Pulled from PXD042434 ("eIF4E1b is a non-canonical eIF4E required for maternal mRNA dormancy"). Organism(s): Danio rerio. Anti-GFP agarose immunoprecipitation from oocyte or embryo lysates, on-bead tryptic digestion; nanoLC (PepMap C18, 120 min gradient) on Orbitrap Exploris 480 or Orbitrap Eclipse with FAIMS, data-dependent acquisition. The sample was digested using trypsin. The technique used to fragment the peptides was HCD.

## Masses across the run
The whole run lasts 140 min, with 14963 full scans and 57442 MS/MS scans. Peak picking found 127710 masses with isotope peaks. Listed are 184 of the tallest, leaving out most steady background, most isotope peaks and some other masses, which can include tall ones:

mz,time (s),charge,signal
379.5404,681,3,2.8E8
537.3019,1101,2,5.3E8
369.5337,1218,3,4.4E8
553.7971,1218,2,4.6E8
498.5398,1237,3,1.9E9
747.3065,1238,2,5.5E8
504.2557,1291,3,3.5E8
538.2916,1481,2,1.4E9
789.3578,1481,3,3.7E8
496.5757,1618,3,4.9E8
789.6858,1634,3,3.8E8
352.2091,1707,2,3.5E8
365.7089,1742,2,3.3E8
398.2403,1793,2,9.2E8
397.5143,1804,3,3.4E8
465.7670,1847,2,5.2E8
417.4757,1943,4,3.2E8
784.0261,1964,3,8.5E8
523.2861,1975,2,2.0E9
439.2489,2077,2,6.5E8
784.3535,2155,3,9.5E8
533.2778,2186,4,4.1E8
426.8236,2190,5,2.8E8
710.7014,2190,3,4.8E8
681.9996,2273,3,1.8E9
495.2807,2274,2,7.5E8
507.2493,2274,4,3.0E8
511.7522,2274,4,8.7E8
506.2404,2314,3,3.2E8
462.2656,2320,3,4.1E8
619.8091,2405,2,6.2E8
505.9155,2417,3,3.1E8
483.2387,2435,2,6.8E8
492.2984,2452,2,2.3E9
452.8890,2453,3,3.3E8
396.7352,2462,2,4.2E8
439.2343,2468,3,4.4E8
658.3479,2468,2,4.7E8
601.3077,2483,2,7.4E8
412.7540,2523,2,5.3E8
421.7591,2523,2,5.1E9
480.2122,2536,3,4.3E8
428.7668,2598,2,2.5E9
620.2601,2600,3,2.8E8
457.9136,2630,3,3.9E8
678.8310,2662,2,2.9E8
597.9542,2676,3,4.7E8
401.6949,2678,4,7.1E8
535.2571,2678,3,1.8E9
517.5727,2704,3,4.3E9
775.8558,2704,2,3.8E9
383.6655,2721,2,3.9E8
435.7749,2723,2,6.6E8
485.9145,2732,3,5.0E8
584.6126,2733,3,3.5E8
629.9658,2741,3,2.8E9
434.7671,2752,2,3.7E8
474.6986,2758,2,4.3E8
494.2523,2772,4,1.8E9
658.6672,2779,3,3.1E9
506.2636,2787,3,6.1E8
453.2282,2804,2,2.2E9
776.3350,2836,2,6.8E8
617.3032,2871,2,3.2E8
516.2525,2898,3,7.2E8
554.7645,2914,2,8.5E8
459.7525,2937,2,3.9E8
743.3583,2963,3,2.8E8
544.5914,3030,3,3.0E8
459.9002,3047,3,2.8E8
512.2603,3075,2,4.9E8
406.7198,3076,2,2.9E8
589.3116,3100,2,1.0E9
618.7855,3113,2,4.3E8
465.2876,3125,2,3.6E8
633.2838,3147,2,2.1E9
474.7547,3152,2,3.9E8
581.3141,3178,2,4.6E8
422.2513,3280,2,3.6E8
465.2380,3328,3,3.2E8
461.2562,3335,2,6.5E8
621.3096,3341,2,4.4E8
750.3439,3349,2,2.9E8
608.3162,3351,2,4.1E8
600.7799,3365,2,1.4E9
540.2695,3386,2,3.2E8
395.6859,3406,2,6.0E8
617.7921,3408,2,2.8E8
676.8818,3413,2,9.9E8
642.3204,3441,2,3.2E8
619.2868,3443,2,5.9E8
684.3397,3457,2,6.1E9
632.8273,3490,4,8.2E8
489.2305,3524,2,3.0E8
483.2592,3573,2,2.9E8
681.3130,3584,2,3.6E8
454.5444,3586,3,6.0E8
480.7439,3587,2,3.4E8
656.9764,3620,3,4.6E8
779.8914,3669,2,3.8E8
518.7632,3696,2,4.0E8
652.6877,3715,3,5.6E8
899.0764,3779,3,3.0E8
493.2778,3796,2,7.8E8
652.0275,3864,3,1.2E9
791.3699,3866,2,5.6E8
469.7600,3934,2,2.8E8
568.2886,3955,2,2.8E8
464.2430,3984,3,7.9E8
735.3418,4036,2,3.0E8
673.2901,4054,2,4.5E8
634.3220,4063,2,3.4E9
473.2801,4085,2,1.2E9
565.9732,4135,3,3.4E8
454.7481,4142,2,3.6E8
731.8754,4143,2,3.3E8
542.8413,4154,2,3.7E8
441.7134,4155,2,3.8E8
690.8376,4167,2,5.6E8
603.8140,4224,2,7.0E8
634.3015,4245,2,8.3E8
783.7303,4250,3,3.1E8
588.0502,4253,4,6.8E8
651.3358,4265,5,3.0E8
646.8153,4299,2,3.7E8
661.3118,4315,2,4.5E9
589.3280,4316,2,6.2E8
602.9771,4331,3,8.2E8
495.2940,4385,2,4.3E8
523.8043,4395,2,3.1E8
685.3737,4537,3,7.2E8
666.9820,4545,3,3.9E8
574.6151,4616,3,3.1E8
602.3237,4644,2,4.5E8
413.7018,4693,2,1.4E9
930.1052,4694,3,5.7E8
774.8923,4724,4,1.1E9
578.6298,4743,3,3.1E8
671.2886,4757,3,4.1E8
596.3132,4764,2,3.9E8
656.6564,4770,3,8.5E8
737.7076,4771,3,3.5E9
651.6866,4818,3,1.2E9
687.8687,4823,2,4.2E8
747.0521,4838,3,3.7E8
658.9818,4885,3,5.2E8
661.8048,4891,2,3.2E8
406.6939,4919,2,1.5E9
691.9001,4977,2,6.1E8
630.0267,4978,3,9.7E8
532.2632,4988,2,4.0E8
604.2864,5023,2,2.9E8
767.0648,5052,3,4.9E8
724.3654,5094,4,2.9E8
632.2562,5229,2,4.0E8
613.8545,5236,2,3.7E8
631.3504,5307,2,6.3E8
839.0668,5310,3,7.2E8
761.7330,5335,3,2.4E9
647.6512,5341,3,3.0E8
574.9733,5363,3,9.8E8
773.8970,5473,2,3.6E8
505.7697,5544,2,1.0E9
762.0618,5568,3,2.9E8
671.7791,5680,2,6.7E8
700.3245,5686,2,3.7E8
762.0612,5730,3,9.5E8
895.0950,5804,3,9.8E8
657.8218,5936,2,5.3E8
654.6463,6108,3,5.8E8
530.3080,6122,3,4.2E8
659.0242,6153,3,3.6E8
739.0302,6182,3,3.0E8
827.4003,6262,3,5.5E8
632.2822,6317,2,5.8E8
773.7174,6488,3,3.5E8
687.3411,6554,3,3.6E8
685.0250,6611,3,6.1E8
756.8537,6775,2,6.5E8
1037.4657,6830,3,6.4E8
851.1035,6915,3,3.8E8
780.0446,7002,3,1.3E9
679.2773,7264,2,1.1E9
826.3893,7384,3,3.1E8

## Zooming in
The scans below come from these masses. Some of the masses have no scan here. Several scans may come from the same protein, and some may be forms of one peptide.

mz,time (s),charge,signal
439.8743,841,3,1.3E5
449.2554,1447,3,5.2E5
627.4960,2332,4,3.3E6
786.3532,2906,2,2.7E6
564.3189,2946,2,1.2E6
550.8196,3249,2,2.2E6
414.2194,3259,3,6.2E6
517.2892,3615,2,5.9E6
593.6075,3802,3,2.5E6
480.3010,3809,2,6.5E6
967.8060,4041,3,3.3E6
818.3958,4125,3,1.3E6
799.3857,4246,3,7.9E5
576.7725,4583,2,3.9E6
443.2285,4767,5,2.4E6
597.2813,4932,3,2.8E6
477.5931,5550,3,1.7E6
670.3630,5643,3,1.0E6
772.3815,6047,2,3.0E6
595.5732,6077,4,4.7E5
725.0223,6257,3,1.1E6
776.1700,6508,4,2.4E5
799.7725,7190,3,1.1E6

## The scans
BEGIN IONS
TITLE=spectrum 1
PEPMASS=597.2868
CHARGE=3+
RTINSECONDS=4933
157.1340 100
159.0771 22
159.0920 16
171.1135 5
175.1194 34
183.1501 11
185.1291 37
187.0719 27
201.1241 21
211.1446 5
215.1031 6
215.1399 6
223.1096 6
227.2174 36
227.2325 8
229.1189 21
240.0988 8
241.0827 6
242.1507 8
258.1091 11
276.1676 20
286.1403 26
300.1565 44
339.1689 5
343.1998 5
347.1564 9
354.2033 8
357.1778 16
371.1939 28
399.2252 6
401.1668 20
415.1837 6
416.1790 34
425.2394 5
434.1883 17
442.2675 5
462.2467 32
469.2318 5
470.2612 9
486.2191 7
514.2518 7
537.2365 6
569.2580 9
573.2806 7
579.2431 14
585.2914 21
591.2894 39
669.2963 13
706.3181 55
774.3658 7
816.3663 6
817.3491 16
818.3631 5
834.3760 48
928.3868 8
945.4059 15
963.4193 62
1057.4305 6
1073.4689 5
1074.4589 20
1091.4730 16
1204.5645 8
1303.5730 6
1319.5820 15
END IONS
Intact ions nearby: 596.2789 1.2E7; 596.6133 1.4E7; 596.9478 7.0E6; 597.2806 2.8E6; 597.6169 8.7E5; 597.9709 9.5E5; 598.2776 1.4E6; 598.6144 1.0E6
Ranked matches:
  ALDAVDLQEQDEWTR via the M+1 peak (99%)
Matched peaks: 175.1194: y1+ +R | 276.1676: y2+ +T | 462.2467: y3+ +W | 591.2894: y4+ +E | 706.3181: y5+ +D | 834.3760: y6+ +Q | 963.4193: y7+ +E | 1091.4730: y8+ +Q | 1204.5645: y9+ +L | 1319.5820: y10+ +D | 185.1291: b2+ +AL | 300.1565: b3+ +D | 371.1939: b4+ +A | 470.2612: b5+ +V | 585.2914: b6+ +D | 573.2806: y4-H2O+ | 816.3663: y6-H2O+ | 817.3491: y6-NH3+ | 945.4059: y7-H2O+ | 1073.4689: y8-H2O+ | 1074.4589: y8-NH3+ | 537.2365: y8-H2O++ | 157.1340: a2+ | 343.1998: a4+ | 442.2675: a5+ | 159.0771: internal DA-CO | 171.1135: internal AV | 187.0719: internal DA | 201.1241: internal LD-CO | 215.1031: internal VD | 229.1189: internal LD | 240.0988: internal QE-H2O | 242.1507: internal LQ | 258.1091: internal QE | 286.1403: internal DAV | 357.1778: internal DLQ | 399.2252: internal LDAV | 401.1668: internal DAVD | 486.2191: internal DLQE | 159.0920: imm(W)

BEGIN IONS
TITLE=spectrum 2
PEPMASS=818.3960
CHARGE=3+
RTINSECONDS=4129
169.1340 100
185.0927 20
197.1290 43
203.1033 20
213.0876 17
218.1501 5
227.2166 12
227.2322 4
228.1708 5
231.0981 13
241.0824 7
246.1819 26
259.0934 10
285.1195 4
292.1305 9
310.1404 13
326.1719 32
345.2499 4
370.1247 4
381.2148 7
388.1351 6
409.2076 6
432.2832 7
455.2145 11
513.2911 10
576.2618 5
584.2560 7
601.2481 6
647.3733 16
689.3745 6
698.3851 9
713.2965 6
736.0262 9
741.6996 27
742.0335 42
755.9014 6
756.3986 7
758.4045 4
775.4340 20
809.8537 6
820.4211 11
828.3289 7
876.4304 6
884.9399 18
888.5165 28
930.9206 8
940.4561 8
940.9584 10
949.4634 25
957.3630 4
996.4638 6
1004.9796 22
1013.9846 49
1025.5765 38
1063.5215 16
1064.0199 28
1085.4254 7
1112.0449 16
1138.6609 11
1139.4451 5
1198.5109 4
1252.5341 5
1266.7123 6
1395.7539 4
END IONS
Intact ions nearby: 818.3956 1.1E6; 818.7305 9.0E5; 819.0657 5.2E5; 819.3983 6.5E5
Ranked matches:
  ETPVEEEEDEQLHLQSQSVVK (99%)
Matched peaks: 246.1819: y2+ +VK | 345.2499: y3+ +V | 432.2832: y4+ +S | 647.3733: y6+ +SQ | 775.4340: y7+ +Q | 888.5165: y8+ +L | 1025.5765: y9+ +H | 513.2911: y9++ | 1138.6609: y10+ +L | 1266.7123: y11+ +Q | 1395.7539: y12+ +E | 698.3851: y12++ | 755.9014: y13++ +D | 820.4211: y14++ +E | 884.9399: y15++ +E | 949.4634: y16++ +E | 1013.9846: y17++ +E | 1063.5215: y18++ +V | 1112.0449: y19++ +P | 741.6996: y19+++ | 231.0981: b2+ +ET | 228.1708: y2-H2O+ | 758.4045: y7-NH3+ | 689.3745: y12-H2O++ | 876.4304: y15-NH3++ | 940.4561: y16-H2O++ | 940.9584: y16-NH3++ | 1004.9796: y17-H2O++ | 213.0876: b2-H2O+ | 310.1404: b3-H2O+ | 409.2076: b4-H2O+ | 203.1033: a2+ | 169.1340: internal PV-CO | 197.1290: internal PV | 241.0824: internal EE-H2O | 259.0934: internal EE | 326.1719: internal PVE | 370.1247: internal EEE-H2O | 388.1351: internal EEE | 455.2145: internal PVEE | 584.2560: internal PVEEE | 713.2965: internal PVEEEE | 742.0335: y19+++ isotope | 756.3986: y13++ isotope | 1064.0199: y18++ isotope

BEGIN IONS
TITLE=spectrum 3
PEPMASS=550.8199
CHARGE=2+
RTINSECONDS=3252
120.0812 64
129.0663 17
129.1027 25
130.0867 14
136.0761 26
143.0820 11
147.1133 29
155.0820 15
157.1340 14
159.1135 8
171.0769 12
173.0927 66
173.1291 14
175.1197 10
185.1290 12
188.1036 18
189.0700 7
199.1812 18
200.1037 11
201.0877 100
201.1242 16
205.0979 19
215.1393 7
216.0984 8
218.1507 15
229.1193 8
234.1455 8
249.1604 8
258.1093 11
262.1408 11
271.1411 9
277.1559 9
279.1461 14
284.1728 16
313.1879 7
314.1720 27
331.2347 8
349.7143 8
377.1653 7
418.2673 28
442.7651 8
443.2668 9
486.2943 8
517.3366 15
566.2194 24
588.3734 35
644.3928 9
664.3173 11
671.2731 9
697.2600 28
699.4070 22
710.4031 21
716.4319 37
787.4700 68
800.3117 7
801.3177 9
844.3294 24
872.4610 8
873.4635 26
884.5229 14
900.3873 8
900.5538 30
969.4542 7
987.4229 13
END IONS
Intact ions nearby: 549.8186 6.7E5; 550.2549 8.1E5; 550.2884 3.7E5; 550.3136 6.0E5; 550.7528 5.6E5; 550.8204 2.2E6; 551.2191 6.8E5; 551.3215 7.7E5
Ranked matches:
  AELAQAVSLAK (99%)
Matched peaks: 147.1133: y1+ +K | 218.1507: y2+ +A | 331.2347: y3+ +L | 418.2673: y4+ +S | 517.3366: y5+ +V | 588.3734: y6+ +A | 716.4319: y7+ +Q | 787.4700: y8+ +A | 900.5538: y9+ +L | 201.0877: b2+ +AE | 314.1720: b3+ +L | 129.1027: y1-H2O+ | 130.0867: y1-NH3+ | 201.1242: y2-NH3+ | 699.4070: y7-NH3+ | 349.7143: y7-H2O++ | 173.0927: a2+ | 157.1340: internal LA-CO | 185.1290: internal LA | 200.1037: internal AQ | 271.1411: internal AQA | 313.1879: internal LAQ

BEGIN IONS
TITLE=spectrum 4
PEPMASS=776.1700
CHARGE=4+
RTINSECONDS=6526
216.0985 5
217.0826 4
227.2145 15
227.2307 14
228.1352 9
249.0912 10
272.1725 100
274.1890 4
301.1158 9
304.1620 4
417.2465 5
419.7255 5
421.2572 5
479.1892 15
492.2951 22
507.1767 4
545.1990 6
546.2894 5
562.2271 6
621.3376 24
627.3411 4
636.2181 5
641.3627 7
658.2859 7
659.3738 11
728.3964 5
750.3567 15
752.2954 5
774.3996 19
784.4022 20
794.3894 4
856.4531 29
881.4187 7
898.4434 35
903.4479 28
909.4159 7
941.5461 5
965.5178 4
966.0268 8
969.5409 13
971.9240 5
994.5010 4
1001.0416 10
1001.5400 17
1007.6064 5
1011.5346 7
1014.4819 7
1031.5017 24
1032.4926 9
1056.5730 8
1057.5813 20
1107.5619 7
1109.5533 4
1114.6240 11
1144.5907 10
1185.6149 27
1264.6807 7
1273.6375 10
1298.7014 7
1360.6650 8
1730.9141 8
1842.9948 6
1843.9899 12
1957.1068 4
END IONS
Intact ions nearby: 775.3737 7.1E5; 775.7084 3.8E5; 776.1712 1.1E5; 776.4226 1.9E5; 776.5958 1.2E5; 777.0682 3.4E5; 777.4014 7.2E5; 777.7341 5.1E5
Ranked matches: no peptide assigned
Part of the spectrum fits: IRELESQLSELQEDLELER/3 at m/z 777.07, with 304.1620: y2+ | 417.2465: y3+ | 546.2894: y4+ | 641.3627: b5+ | 659.3738: y5+ | 728.3964: b6+ | 774.3996: y6+ | 856.4531: b7+ | 903.4479: y7+ | 969.5409: b8+ | 1031.5017: y8+ | 1056.5730: b9+ | 1144.5907: y9+ | 1185.6149: b10+ | 1298.7014: b11+ | 1360.6650: y11+

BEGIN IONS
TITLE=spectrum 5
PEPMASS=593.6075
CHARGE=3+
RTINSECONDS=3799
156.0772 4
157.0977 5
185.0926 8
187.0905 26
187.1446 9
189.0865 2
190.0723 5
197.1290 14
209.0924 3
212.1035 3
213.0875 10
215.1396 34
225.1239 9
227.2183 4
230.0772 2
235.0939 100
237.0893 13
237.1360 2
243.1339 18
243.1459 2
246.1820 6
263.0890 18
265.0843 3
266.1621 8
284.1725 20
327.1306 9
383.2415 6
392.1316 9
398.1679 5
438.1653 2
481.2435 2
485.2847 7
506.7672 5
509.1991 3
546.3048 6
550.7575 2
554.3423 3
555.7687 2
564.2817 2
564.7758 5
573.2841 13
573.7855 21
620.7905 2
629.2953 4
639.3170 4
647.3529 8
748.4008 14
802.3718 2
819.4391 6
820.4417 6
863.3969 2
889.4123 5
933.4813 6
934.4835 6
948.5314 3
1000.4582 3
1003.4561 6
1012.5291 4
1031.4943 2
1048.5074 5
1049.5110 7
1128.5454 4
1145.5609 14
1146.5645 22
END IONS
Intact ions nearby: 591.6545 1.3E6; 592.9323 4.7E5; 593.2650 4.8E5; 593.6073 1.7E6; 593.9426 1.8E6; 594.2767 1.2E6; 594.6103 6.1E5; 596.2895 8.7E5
Ranked matches:
  C[+45.9877]IELEPDNATTYVHK (90%)
Matched peaks: 284.1725: y2+ +HK | 383.2415: y3+ +V | 546.3048: y4+ +Y | 647.3529: y5+ +T | 748.4008: y6+ +T | 819.4391: y7+ +A | 933.4813: y8+ +N | 1048.5074: y9+ +D | 1145.5609: y10+ +P | 573.2841: y10++ | 263.0890: b2+ +C[+45.9877]I | 392.1316: b3+ +E | 266.1621: y2-H2O+ | 1128.5454: y10-NH3+ | 564.2817: y10-H2O++ | 564.7758: y10-NH3++ | 629.2953: y11-NH3++ | 235.0939: a2+ | 185.0926: internal PD-CO | 213.0875: internal PD | 215.1396: internal IE-CO | 225.1239: internal IE-H2O | 230.0772: internal DN | 237.1360: internal VH | 243.1339: internal IE | 327.1306: internal PDN | 398.1679: internal PDNA | 820.4417: y7+ isotope | 934.4835: y8+ isotope

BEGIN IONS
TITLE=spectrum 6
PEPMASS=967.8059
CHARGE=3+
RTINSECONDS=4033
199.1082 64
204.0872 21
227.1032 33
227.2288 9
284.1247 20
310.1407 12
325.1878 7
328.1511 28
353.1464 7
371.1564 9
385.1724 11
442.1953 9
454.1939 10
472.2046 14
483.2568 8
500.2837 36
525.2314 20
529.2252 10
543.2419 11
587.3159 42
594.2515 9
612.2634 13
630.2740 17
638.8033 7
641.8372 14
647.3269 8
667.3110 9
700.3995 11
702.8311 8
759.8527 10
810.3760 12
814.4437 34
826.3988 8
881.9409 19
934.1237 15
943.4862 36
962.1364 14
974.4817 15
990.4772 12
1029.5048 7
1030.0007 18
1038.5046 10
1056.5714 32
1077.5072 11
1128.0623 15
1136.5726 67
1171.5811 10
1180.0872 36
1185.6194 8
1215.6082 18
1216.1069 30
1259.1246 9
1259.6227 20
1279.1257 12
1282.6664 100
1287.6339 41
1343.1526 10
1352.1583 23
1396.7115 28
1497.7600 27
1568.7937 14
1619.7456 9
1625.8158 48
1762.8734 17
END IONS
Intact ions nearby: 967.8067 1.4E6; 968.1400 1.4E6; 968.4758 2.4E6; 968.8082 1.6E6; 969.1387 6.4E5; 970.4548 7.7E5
Ranked matches:
  TPEGSASPVQGQHGATNPELENLSPLDR (99%)
Matched peaks: 500.2837: y4+ | 587.3159: y5+ +S | 700.3995: y6+ +L | 814.4437: y7+ +N | 943.4862: y8+ +E | 1056.5714: y9+ +L | 1185.6194: y10+ +E | 1282.6664: y11+ +P | 641.8372: y11++ | 1396.7115: y12+ +N | 1497.7600: y13+ +T | 1568.7937: y14+ +A | 1625.8158: y15+ +G | 1762.8734: y16+ +H | 881.9409: y16++ | 974.4817: y18++ +GQ | 1038.5046: y19++ +Q | 1136.5726: y21++ +PV | 1180.0872: y22++ +S | 1215.6082: y23++ +A | 1259.1246: y24++ +S | 1287.6339: y25++ +G | 1352.1583: y26++ +E | 934.1237: y27+++ +P | 199.1082: b2+ +TP | 328.1511: b3+ +E | 385.1724: b4+ +G | 472.2046: b5+ +S | 543.2419: b6+ +A | 630.2740: b7+ +S | 826.3988: b9+ +PV | 638.8033: b13++ | 667.3110: b14++ +G | 702.8311: b15++ +A | 1619.7456: b17+ +TN | 810.3760: b17++ | 483.2568: y4-NH3+ | 1029.5048: y19-H2O++ | 1030.0007: y19-NH3++ | 1128.0623: y21-NH3++ | 1171.5811: y22-NH3++ | 1279.1257: y25-NH3++ | 1343.1526: y26-H2O++ | 310.1407: b3-H2O+ | 454.1939: b5-H2O+ | 525.2314: b6-H2O+ | 612.2634: b7-H2O+ | 962.1364: parent-NH3+++ | 227.1032: internal PE | 284.1247: internal PEG | 325.1878: internal PVQ | 371.1564: internal PEGS | 442.1953: internal TNPE | 529.2252: internal PEGSAS | 647.3269: internal PVQGQH | 1216.1069: y23++ isotope | 1259.6227: y24++ isotope

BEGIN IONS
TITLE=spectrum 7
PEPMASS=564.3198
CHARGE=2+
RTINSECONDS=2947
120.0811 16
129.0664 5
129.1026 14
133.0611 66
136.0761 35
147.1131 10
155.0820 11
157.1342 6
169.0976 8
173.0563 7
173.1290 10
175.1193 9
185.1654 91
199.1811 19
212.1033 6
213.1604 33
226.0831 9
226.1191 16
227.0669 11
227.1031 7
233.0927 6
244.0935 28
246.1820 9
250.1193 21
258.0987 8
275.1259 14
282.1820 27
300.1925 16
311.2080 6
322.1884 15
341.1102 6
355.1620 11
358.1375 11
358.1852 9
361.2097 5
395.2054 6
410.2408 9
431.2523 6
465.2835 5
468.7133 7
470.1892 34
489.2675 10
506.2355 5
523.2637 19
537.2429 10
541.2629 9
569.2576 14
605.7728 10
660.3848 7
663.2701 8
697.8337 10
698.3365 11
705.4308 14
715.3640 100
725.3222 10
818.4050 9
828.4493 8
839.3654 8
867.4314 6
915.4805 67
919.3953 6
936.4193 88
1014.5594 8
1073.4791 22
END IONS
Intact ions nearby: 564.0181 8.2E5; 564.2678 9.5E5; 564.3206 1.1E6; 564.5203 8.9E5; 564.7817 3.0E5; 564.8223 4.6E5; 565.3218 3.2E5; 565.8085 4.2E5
Ranked matches:
  IVSLPEQDVK (99%)
Matched peaks: 147.1131: y1+ +K | 246.1820: y2+ +V | 361.2097: y3+ +D | 489.2675: y4+ +Q | 715.3640: y6+ +PE | 358.1852: y6++ | 828.4493: y7+ +L | 915.4805: y8+ +S | 213.1604: b2+ +IV | 300.1925: b3+ +S | 129.1026: y1-H2O+ | 698.3365: y6-NH3+ | 282.1820: b3-H2O+ | 185.1654: a2+ | 355.1620: internal PEQ | 470.1892: internal PEQD | 569.2576: internal PEQDV

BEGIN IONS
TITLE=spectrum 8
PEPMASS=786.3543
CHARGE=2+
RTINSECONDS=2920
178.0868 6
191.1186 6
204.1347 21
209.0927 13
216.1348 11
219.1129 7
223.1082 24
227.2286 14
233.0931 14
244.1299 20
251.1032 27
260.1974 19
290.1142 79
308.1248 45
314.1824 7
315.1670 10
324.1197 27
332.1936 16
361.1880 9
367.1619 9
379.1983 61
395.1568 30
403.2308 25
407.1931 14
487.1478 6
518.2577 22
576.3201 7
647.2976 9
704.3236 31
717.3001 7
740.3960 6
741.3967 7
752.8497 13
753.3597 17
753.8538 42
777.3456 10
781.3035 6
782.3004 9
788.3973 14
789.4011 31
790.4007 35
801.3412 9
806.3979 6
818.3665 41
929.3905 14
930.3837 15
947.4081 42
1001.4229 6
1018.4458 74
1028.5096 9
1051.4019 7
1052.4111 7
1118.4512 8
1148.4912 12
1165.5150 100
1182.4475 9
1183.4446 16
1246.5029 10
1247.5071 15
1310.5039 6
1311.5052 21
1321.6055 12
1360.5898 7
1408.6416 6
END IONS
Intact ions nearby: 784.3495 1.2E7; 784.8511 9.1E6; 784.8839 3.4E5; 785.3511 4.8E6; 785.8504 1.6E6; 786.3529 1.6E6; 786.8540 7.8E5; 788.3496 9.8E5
Ranked matches:
  YSGVFAENGEDAQGK (99%)
Matched peaks: 204.1347: y2+ +GK | 332.1936: y3+ +Q | 403.2308: y4+ +A | 518.2577: y5+ +D | 647.2976: y6+ +E | 704.3236: y7+ +G | 818.3665: y8+ +N | 947.4081: y9+ +E | 1018.4458: y10+ +A | 1165.5150: y11+ +F | 1321.6055: y13+ +GV | 1408.6416: y14+ +S | 251.1032: b2+ +YS | 308.1248: b3+ +G | 407.1931: b4+ +V | 314.1824: y3-H2O+ | 315.1670: y3-NH3+ | 801.3412: y8-NH3+ | 929.3905: y9-H2O+ | 930.3837: y9-NH3+ | 1001.4229: y10-NH3+ | 1148.4912: y11-NH3+ | 233.0931: b2-H2O+ | 290.1142: b3-H2O+ | 223.1082: a2+ | 379.1983: a4+ | 777.3456: parent-H2O++ | 191.1186: internal FA-CO | 219.1129: internal FA | 244.1299: internal SGV

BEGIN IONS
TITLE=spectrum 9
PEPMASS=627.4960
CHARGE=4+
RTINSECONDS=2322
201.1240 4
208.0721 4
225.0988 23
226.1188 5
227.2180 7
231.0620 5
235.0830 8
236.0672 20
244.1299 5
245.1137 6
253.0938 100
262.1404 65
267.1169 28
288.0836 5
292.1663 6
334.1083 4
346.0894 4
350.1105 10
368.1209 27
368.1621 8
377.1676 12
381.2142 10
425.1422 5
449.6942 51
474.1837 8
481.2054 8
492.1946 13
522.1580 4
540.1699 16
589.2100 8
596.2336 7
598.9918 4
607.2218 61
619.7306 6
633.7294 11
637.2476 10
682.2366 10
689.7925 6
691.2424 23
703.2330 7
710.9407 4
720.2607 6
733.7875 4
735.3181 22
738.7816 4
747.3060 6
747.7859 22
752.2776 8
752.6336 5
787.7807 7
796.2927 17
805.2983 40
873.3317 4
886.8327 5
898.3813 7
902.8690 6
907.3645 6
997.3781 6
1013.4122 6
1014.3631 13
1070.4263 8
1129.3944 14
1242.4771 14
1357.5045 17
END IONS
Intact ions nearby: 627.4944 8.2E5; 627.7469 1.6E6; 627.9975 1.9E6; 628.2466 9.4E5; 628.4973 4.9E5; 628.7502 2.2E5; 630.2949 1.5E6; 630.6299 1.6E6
Ranked matches: no peptide assigned

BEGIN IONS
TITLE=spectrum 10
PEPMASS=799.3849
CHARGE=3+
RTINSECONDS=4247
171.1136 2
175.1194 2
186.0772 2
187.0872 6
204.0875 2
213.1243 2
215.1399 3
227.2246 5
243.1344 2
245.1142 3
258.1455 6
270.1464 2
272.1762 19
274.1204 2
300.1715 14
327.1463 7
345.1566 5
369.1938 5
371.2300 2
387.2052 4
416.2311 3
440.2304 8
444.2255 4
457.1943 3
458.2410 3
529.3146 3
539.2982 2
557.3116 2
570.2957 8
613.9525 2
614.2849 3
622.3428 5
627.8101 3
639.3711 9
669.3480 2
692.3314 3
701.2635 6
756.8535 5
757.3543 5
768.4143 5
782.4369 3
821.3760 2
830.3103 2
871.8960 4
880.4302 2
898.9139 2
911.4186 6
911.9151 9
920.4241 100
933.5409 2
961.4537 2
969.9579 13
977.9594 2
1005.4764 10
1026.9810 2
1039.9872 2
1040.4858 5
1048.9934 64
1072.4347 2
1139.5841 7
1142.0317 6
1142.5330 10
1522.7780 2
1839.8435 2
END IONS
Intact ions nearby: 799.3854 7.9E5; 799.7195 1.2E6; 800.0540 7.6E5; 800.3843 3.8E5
Ranked matches:
  IWSAVPTEEEDEIEEPNRPR (99%)
Matched peaks: 175.1194: y1+ +R | 272.1762: y2+ +P | 639.3711: y5+ +PNR | 768.4143: y6+ +E | 1139.5841: y9+ +EIE | 570.2957: y9++ | 627.8101: y10++ +D | 692.3314: y11++ +E | 756.8535: y12++ +E | 821.3760: y13++ +E | 871.8960: y14++ +T | 1839.8435: y15+ +P | 920.4241: y15++ | 969.9579: y16++ +V | 1005.4764: y17++ +A | 1048.9934: y18++ +S | 1142.0317: y19++ +W | 300.1715: b2+ +IW | 387.2052: b3+ +S | 458.2410: b4+ +A | 557.3116: b5+ +V | 1142.5330: b10+ | 622.3428: y5-NH3+ | 880.4302: y7-NH3+ | 911.4186: y15-H2O++ | 911.9151: y15-NH3++ | 961.4537: y16-NH3++ | 1039.9872: y18-H2O++ | 1040.4858: y18-NH3++ | 369.1938: b3-H2O+ | 440.2304: b4-H2O+ | 539.2982: b5-H2O+ | 529.3146: a5+ | 171.1136: internal AV | 215.1399: internal EI-CO | 243.1344: internal EI | 258.1455: internal SAV | 274.1204: internal WS | 327.1463: internal WSA-H2O | 345.1566: internal WSA | 444.2255: internal WSAV | 457.1943: internal PTEE | 701.2635: internal PTEEED | 757.3543: y12++ isotope

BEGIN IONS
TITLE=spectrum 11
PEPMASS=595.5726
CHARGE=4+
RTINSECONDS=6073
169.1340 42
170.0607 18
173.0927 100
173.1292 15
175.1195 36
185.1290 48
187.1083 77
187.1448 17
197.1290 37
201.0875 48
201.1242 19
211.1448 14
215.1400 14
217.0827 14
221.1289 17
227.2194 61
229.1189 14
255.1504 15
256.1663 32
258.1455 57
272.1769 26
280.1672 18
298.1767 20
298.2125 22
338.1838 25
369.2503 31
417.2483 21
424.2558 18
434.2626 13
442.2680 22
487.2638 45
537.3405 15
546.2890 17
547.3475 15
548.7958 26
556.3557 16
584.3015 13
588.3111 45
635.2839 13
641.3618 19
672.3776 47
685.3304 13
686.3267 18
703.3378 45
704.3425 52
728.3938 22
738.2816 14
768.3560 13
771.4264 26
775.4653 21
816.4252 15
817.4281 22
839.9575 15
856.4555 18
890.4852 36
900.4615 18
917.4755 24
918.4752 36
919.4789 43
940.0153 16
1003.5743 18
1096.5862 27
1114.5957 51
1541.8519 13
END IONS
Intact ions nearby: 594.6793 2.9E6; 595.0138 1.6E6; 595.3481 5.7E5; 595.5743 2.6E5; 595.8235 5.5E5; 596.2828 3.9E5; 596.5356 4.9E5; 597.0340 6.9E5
Ranked matches:
  AEWLSLHPTPDKLDEVLSSIK via the M+1 peak (99%)
Matched peaks: 434.2626: y4+ | 547.3475: y5+ +L | 775.4653: y7+ +EV | 890.4852: y8+ +D | 1003.5743: y9+ +L | 672.3776: y12++ +PDK | 1541.8519: y14+ +PT | 771.4264: y14++ | 839.9575: y15++ +H | 940.0153: y17++ +SL | 201.0875: b2+ +AE | 173.0927: a2+ | 338.1838: internal SLH

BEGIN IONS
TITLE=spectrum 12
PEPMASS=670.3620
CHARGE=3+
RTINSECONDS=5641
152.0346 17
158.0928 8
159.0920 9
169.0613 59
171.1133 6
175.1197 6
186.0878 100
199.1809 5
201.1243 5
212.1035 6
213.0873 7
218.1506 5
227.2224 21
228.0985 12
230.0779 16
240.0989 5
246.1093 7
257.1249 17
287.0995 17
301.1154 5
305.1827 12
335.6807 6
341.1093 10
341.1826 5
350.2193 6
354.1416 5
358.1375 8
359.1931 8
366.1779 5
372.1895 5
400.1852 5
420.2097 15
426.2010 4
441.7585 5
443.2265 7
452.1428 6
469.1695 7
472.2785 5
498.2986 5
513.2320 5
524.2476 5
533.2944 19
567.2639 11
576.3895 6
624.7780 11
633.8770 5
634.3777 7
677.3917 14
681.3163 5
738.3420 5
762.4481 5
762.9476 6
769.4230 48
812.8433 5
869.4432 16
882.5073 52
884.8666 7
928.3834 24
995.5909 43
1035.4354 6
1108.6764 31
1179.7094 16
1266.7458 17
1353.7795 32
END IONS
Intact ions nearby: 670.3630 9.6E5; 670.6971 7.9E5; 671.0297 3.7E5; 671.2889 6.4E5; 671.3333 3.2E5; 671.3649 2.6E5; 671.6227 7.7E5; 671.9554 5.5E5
Ranked matches:
  GQANDGLSSALLLVHLDSAK (99%)
Matched peaks: 218.1506: y2+ +AK | 305.1827: y3+ +S | 420.2097: y4+ +D | 533.2944: y5+ +L | 335.6807: y6++ +H | 769.4230: y7+ +V | 882.5073: y8+ +L | 441.7585: y8++ | 995.5909: y9+ +L | 498.2986: y9++ | 1108.6764: y10+ +L | 1179.7094: y11+ +A | 1266.7458: y12+ +S | 633.8770: y12++ | 1353.7795: y13+ +S | 677.3917: y13++ | 762.4481: y15++ +GL | 186.0878: b2+ +GQ | 257.1249: b3+ +A | 201.1243: y2-NH3+ | 169.0613: b2-NH3+ | 240.0989: b3-NH3+ | 354.1416: b4-NH3+ | 469.1695: b5-NH3+ | 158.0928: a2+ | 171.1133: internal GL | 228.0985: internal SSA-H2O | 230.0779: internal ND | 246.1093: internal SSA | 287.0995: internal NDG | 301.1154: internal AND | 350.2193: internal LVH | 358.1375: internal ANDG | 359.1931: internal LSSA | 366.1779: internal HLD | 400.1852: internal NDGL | 634.3777: y12++ isotope | 762.9476: y15++ isotope

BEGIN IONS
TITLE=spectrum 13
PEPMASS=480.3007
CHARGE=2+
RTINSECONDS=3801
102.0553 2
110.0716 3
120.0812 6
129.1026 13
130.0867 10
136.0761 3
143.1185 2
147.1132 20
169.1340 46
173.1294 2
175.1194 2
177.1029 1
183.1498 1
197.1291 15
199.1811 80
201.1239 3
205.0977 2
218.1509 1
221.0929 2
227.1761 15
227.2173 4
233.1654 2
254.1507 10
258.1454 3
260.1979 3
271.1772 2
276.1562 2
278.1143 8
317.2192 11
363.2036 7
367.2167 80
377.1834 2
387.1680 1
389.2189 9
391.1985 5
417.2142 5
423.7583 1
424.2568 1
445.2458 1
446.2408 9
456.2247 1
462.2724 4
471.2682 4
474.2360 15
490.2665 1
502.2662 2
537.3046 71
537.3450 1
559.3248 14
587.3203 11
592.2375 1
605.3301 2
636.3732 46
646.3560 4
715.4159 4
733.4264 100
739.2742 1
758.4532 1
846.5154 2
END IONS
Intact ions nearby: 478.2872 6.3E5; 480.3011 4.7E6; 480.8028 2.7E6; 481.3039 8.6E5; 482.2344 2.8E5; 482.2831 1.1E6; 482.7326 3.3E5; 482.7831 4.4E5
Ranked matches:
  LLPVGYGIK (99%)
Matched peaks: 147.1132: y1+ +K | 260.1979: y2+ +I | 317.2192: y3+ +G | 537.3046: y5+ +GY | 636.3732: y6+ +V | 733.4264: y7+ +P | 367.2167: y7++ | 846.5154: y8+ +L | 423.7583: y8++ | 227.1761: b2+ +LL | 129.1026: y1-H2O+ | 130.0867: y1-NH3+ | 462.2724: y4-H2O+ | 199.1811: a2+ | 169.1340: internal PV-CO | 197.1291: internal PV | 221.0929: internal GY | 254.1507: internal PVG | 278.1143: internal GYG | 377.1834: internal VGYG | 391.1985: internal GYGI | 417.2142: internal PVGY | 474.2360: internal PVGYG | 587.3203: internal PVGYGI | 136.0761: imm(Y)

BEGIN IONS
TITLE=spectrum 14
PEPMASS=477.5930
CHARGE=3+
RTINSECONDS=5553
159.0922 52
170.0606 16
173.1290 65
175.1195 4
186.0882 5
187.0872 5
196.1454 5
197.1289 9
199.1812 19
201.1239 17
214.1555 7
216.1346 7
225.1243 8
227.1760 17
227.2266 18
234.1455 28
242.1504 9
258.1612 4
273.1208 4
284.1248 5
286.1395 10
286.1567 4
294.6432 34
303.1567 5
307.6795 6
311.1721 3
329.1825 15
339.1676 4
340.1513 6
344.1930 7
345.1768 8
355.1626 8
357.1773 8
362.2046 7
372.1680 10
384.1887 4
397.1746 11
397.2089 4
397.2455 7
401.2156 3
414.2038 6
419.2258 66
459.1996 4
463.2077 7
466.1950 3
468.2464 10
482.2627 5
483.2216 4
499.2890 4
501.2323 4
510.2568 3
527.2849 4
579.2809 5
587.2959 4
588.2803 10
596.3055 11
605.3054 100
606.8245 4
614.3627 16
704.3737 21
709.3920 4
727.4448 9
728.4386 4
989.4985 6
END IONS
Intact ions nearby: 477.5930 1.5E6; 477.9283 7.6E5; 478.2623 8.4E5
Ranked matches:
  SIQLDGLVWGQSK (99%)
Matched peaks: 234.1455: y2+ +SK | 362.2046: y3+ +Q | 419.2258: y4+ +G | 605.3054: y5+ +W | 303.1567: y5++ | 704.3737: y6+ +V | 989.4985: y9+ +DGL | 201.1239: b2+ +SI | 329.1825: b3+ +Q | 216.1346: y2-H2O+ | 344.1930: y3-H2O+ | 345.1768: y3-NH3+ | 401.2156: y4-H2O+ | 587.2959: y5-H2O+ | 588.2803: y5-NH3+ | 294.6432: y5-NH3++ | 606.8245: y11-H2O++ | 311.1721: b3-H2O+ | 596.3055: b6-H2O+ | 709.3920: b7-H2O+ | 173.1290: a2+ | 186.0882: internal GQ | 214.1555: internal IQ-CO | 242.1504: internal IQ | 258.1612: internal VW-CO | 273.1208: internal GQS | 286.1395: internal LDG | 286.1567: internal VW | 357.1773: internal QLD | 372.1680: internal WGQ | 459.1996: internal WGQS | 159.0922: imm(W)

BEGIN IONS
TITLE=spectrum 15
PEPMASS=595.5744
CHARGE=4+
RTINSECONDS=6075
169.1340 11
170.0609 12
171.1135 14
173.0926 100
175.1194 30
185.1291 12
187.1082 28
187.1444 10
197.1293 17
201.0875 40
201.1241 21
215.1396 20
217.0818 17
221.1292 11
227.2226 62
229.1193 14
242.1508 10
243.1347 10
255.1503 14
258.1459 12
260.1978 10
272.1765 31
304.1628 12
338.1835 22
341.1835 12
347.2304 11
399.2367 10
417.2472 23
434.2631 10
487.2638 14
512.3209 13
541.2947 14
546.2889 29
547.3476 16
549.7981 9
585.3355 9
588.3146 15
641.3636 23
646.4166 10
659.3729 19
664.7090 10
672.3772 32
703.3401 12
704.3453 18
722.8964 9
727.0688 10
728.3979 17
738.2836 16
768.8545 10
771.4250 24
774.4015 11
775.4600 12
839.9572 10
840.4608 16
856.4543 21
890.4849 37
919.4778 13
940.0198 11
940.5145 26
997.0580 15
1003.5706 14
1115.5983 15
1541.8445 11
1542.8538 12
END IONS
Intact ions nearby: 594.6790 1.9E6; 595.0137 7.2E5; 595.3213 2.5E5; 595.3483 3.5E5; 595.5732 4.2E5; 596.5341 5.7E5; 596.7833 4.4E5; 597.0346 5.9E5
Ranked matches:
  AEWLSLHPTPDKLDEVLSSIK via the M+1 peak (99%)
Matched peaks: 260.1978: y2+ +IK | 347.2304: y3+ +S | 434.2631: y4+ +S | 547.3476: y5+ +L | 646.4166: y6+ +V | 775.4600: y7+ +E | 890.4849: y8+ +D | 1003.5706: y9+ +L | 672.3772: y12++ +PDK | 722.8964: y13++ +T | 1541.8445: y14+ +P | 771.4250: y14++ | 839.9572: y15++ +H | 940.0198: y17++ +SL | 664.7090: y18+++ +L | 201.0875: b2+ +AE | 173.0926: a2+ | 338.1835: internal SLH | 341.1835: internal PDK | 840.4608: y15++ isotope | 940.5145: y17++ isotope | 1542.8538: y14+ isotope

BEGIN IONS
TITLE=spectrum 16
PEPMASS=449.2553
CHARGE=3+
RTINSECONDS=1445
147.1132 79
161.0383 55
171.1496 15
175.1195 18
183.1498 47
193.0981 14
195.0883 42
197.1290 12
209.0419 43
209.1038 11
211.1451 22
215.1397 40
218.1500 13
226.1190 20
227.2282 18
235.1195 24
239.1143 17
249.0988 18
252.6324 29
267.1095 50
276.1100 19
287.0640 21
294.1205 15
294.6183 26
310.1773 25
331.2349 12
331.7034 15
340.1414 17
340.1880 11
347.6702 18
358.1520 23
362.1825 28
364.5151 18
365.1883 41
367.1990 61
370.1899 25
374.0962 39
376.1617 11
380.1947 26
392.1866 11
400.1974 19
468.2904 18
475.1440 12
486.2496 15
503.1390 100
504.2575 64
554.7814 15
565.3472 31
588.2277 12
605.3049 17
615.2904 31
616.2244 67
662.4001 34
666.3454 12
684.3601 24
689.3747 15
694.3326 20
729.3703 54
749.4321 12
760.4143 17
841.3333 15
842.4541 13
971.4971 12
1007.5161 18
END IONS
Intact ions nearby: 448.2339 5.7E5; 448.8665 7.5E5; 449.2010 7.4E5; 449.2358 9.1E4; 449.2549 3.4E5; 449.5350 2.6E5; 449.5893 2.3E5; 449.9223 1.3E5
Ranked matches:
  KPLEESPPHLAK (99%)
Matched peaks: 147.1132: y1+ +K | 218.1500: y2+ +A | 331.2349: y3+ +L | 565.3472: y5+ +PH | 662.4001: y6+ +P | 331.7034: y6++ | 749.4321: y7+ +S | 1007.5161: y9+ +EE | 504.2575: y9++ | 684.3601: b6+ | 666.3454: b6-H2O+

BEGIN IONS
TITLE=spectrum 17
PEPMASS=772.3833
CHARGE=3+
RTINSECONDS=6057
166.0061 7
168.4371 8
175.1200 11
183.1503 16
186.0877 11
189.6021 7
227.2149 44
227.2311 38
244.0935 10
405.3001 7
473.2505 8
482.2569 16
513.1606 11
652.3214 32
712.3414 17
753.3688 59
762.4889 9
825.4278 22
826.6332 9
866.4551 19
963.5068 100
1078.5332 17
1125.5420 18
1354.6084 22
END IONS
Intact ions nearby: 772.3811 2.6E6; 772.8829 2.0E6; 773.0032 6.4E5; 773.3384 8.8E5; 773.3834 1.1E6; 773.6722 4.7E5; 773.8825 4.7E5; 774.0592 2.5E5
Ranked matches: no confident match

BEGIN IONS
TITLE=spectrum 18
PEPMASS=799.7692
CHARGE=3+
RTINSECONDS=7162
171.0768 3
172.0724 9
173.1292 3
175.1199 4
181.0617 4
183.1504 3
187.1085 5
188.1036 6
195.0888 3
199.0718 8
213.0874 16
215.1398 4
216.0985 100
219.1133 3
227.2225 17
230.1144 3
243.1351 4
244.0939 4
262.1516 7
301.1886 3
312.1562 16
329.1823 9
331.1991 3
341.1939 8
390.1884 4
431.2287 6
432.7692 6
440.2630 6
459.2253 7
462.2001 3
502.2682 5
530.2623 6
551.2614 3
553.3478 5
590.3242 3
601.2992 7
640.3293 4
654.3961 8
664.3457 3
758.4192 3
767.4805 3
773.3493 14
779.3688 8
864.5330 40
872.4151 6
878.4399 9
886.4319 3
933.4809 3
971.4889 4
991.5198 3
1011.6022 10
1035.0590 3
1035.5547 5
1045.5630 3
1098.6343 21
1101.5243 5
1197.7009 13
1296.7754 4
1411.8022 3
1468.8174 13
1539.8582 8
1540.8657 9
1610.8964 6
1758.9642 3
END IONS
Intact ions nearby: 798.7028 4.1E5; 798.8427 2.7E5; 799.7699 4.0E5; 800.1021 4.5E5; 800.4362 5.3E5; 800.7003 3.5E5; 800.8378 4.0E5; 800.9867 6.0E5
Ranked matches:
  TNIPDVFAAGDVVSFPLTLVGHK (99%)
Matched peaks: 341.1939: y3+ +GHK | 440.2630: y4+ +V | 553.3478: y5+ +L | 654.3961: y6+ +T | 767.4805: y7+ +L | 864.5330: y8+ +P | 432.7692: y8++ | 1011.6022: y9+ +F | 1098.6343: y10+ +S | 1197.7009: y11+ +V | 1296.7754: y12+ +V | 1411.8022: y13+ +D | 1468.8174: y14+ +G | 1539.8582: y15+ +A | 1610.8964: y16+ +A | 1035.0590: y20++ | 216.0985: b2+ +TN | 329.1823: b3+ +I | 640.3293: b6+ +PDV | 1101.5243: b11+ | 199.0718: b2-NH3+ | 312.1562: b3-NH3+ | 188.1036: a2+ | 301.1886: a3+ | 187.1085: internal VS | 195.0888: internal GH | 213.0874: internal PD | 215.1398: internal LT | 219.1133: internal FA | 244.0939: internal AGD | 431.2287: internal VSFP | 459.2253: internal PDVF | 530.2623: internal PDVFA | 601.2992: internal PDVFAA | 1035.5547: y20++ isotope | 1540.8657: y15+ isotope

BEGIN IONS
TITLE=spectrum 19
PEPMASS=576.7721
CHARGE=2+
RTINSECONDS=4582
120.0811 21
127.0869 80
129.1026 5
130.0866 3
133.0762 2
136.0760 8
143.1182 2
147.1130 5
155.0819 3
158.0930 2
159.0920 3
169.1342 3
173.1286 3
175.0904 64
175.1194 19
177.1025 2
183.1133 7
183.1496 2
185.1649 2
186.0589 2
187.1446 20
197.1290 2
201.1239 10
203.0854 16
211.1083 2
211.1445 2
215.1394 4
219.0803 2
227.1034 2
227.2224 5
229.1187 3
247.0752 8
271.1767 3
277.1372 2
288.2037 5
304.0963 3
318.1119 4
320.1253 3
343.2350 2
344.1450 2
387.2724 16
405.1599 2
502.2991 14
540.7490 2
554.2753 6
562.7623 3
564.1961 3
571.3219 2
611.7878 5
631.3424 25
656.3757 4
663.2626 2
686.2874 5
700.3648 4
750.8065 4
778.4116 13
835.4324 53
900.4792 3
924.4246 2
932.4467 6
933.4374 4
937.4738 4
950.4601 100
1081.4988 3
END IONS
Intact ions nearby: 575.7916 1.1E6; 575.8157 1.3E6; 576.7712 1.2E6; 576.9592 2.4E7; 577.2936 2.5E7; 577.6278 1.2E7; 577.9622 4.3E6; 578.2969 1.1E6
Ranked matches:
  AMDGFEDVIR (99%)
Matched peaks: 175.1194: y1+ +R | 288.2037: y2+ +I | 387.2724: y3+ +V | 502.2991: y4+ +D | 631.3424: y5+ +E | 778.4116: y6+ +F | 835.4324: y7+ +G | 950.4601: y8+ +D | 1081.4988: y9+ +M | 203.0854: b2+ +AM | 318.1119: b3+ +D | 158.0930: y1-NH3+ | 271.1767: y2-NH3+ | 932.4467: y8-H2O+ | 933.4374: y8-NH3+ | 175.0904: a2+ | 219.0803: internal MD-CO | 247.0752: internal MD | 304.0963: internal MDG | 320.1253: internal DGF | 344.1450: internal EDV | 120.0811: imm(F)

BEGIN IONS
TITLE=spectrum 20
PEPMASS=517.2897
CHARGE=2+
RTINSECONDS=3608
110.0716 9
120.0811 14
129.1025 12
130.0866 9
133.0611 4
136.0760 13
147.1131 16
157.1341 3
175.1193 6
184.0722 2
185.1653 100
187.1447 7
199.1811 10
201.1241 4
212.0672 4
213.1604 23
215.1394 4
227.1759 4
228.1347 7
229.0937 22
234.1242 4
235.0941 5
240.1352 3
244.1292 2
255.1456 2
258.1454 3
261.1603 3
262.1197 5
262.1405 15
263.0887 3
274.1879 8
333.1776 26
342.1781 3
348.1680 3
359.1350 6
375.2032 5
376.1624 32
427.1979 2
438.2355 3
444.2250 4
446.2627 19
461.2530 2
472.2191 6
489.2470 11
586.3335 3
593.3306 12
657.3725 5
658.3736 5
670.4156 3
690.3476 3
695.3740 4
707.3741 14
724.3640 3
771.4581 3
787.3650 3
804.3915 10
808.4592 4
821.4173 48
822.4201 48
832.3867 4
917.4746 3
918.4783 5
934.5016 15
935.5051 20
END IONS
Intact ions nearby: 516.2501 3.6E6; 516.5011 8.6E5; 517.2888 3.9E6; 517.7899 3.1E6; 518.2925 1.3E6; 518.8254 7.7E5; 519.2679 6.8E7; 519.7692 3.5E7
Ranked matches:
  VLNNFLADK (99%)
Matched peaks: 147.1131: y1+ +K | 262.1405: y2+ +D | 333.1776: y3+ +A | 446.2627: y4+ +L | 593.3306: y5+ +F | 707.3741: y6+ +N | 821.4173: y7+ +N | 934.5016: y8+ +L | 213.1604: b2+ +VL | 129.1025: y1-H2O+ | 130.0866: y1-NH3+ | 244.1292: y2-H2O+ | 690.3476: y6-NH3+ | 804.3915: y7-NH3+ | 917.4746: y8-NH3+ | 185.1653: a2+ | 228.1347: internal LN | 229.0937: internal NN | 234.1242: internal NF-CO | 261.1603: internal FL | 262.1197: internal NF | 342.1781: internal LNN | 375.2032: internal NFL | 376.1624: internal NNF | 489.2470: internal LNNF | 120.0811: imm(F) | 822.4201: y7+ isotope

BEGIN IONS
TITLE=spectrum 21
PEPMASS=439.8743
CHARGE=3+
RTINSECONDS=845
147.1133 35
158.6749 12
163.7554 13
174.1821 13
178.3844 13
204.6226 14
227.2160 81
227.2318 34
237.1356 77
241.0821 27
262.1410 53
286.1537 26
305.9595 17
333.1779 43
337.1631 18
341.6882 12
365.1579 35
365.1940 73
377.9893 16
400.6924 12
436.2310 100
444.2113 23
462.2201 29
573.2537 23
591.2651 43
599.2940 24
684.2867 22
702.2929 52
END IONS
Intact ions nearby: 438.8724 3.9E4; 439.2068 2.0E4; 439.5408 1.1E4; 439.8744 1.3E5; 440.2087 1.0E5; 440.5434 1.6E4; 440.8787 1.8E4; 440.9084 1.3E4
Ranked matches:
  VHQAYQEEADK (99%)
Matched peaks: 147.1133: y1+ +K | 262.1410: y2+ +D | 333.1779: y3+ +A | 462.2201: y4+ +E | 591.2651: y5+ +E | 237.1356: b2+ +VH | 365.1940: b3+ +Q | 436.2310: b4+ +A | 599.2940: b5+ +Y | 444.2113: y4-H2O+ | 573.2537: y5-H2O+ | 702.2929: y6-NH3+ | 337.1631: internal HQA

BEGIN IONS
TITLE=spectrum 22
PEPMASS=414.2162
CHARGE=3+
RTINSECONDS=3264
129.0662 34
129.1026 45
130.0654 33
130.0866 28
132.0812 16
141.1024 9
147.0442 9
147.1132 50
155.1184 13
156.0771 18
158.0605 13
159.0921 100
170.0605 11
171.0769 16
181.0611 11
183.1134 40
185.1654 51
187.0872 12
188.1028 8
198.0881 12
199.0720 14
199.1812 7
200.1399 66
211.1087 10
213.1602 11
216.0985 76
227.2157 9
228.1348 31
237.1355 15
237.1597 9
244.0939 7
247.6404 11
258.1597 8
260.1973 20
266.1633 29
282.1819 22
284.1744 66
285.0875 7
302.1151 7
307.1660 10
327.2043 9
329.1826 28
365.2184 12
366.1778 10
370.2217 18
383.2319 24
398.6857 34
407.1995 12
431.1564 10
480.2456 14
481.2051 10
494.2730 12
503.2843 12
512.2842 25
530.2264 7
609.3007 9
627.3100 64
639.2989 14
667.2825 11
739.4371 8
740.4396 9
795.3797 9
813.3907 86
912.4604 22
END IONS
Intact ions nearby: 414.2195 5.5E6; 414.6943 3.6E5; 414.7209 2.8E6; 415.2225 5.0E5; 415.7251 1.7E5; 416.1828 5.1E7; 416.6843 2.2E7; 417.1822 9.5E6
Ranked matches:
  TNLVWDEVHK (99%)
Matched peaks: 147.1132: y1+ +K | 284.1744: y2+ +H | 512.2842: y4+ +EV | 627.3100: y5+ +D | 813.3907: y6+ +W | 407.1995: y6++ | 912.4604: y7+ +V | 216.0985: b2+ +TN | 329.1826: b3+ +L | 129.1026: y1-H2O+ | 130.0866: y1-NH3+ | 266.1633: y2-H2O+ | 494.2730: y4-H2O+ | 247.6404: y4-H2O++ | 609.3007: y5-H2O+ | 795.3797: y6-H2O+ | 398.6857: y6-NH3++ | 198.0881: b2-H2O+ | 199.0720: b2-NH3+ | 188.1028: a2+ | 185.1654: internal LV-CO | 200.1399: internal NL-CO | 213.1602: internal LV | 228.1348: internal NL | 237.1355: internal VH | 302.1151: internal WD | 327.2043: internal NLV | 366.1778: internal EVH | 431.1564: internal WDE | 481.2051: internal DEVH | 530.2264: internal VWDE | 159.0921: imm(W)

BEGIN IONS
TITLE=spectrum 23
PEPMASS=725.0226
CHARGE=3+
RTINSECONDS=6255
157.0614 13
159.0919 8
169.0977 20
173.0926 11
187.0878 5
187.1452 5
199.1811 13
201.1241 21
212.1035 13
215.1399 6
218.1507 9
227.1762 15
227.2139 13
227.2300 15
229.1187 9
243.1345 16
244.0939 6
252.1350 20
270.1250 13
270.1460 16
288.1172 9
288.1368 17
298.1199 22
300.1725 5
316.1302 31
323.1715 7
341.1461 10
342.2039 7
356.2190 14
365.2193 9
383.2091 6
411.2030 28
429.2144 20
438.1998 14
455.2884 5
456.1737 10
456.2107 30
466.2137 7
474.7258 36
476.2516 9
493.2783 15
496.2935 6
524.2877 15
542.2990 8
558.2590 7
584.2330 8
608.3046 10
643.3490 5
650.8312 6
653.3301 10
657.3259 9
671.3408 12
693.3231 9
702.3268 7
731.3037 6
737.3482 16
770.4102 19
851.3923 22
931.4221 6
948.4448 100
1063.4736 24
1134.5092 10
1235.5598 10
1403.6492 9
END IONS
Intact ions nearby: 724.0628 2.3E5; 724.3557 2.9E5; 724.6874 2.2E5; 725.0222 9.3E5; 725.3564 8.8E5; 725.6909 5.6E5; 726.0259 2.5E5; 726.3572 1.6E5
Ranked matches:
  EWLIEVPATADPNEDQFAK (99%)
Matched peaks: 218.1507: y2+ +AK | 365.2193: y3+ +F | 493.2783: y4+ +Q | 608.3046: y5+ +D | 737.3482: y6+ +E | 851.3923: y7+ +N | 948.4448: y8+ +P | 474.7258: y8++ | 1063.4736: y9+ +D | 1134.5092: y10+ +A | 1235.5598: y11+ +T | 1403.6492: y13+ +PA | 702.3268: y13++ | 316.1302: b2+ +EW | 429.2144: b3+ +L | 542.2990: b4+ +I | 671.3408: b5+ +E | 770.4102: b6+ +V | 201.1241: y2-NH3+ | 476.2516: y4-NH3+ | 931.4221: y8-NH3+ | 466.2137: y8-NH3++ | 693.3231: y13-H2O++ | 298.1199: b2-H2O+ | 411.2030: b3-H2O+ | 524.2877: b4-H2O+ | 653.3301: b5-H2O+ | 288.1368: a2+ | 643.3490: a5+ | 169.0977: internal PA | 173.0926: internal AT | 199.1811: internal LI-CO | 212.1035: internal PN | 215.1399: internal IE-CO | 227.1762: internal LI | 229.1187: internal EV | 243.1345: internal IE | 244.0939: internal NE | 252.1350: internal PAT-H2O | 270.1460: internal PAT | 288.1172: internal TAD | 300.1725: internal WL | 341.1461: internal PNE | 342.2039: internal IEV | 356.2190: internal LIE | 455.2884: internal LIEV | 456.1737: internal DPNE | 456.2107: internal PATAD | 584.2330: internal PNEDQ | 731.3037: internal PNEDQF | 159.0919: imm(W)

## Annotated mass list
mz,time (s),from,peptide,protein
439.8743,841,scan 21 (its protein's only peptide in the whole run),VHQAYQEEADK,mtus1a (rests on one peptide)
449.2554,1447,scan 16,KPLEESPPHLAK,esyt2a
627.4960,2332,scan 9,unassigned,-
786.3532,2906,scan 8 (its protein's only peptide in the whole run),YSGVFAENGEDAQGK,c1galt1c1 (rests on one peptide)
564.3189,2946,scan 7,IVSLPEQDVK,ranbp1
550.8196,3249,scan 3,AELAQAVSLAK,rrs1
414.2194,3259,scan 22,TNLVWDEVHK,rrs1
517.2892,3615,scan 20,VLNNFLADK,eef1b2
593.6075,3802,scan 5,C[+45.9877]IELEPDNATTYVHK,tomm70a
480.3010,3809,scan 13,LLPVGYGIK,eef1b2
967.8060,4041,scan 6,TPEGSASPVQGQHGATNPELENLSPLDR,tomm70a
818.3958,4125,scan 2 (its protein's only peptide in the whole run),ETPVEEEEDEQLHLQSQSVVK,pdcl3 (rests on one peptide)
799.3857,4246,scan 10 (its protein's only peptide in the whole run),IWSAVPTEEEDEIEEPNRPR,wdr12 (rests on one peptide)
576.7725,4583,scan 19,AMDGFEDVIR,tomm70a
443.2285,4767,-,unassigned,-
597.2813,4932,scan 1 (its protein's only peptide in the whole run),ALDAVDLQEQDEWTR via the M+1 peak,c1galt1c1 (rests on one peptide)
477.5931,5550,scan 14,SIQLDGLVWGQSK,eef1b2
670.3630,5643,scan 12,GQANDGLSSALLLVHLDSAK,esyt2a
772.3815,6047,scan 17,unassigned,-
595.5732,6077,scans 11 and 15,AEWLSLHPTPDKLDEVLSSIK via the M+1 peak,esyt2a
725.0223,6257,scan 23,EWLIEVPATADPNEDQFAK,rrs1
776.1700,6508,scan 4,unassigned,-
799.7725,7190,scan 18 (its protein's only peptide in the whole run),TNIPDVFAAGDVVSFPLTLVGHK,aifm4 (rests on one peptide)

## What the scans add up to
- Scans 1 and 8: 2 peptides of C1GALT1-specific chaperone 1 (c1galt1c1, E7FBK8). These scans cover residues 107-121 and 228-242 of its 317 residues.
- Scans 3, 22 and 23: 3 peptides of Ribosome biogenesis regulatory protein (rrs1, Q7SX91). These scans cover residues 129-138, 155-173 and 215-225 of its 346 residues.
- Scans 5, 6 and 19: 3 peptides of Mitochondrial import receptor subunit TOM70 (tomm70a, Q6PBY6). These scans cover residues 56-83, 431-440 and 472-486 of its 578 residues.
- Scans 11, 12, 15 and 16: 3 peptides of Extended synaptotagmin-2-A isoform X1 (esyt2a, A0A8M2BIQ8). These scans cover residues 444-464, 468-487 and 721-732 of its 922 residues.
- Scans 13, 14 and 20: 3 peptides of Elongation factor 1-beta (eef1b2, Q7ZV16). These scans cover residues 14-22 and 164-185 of its 225 residues.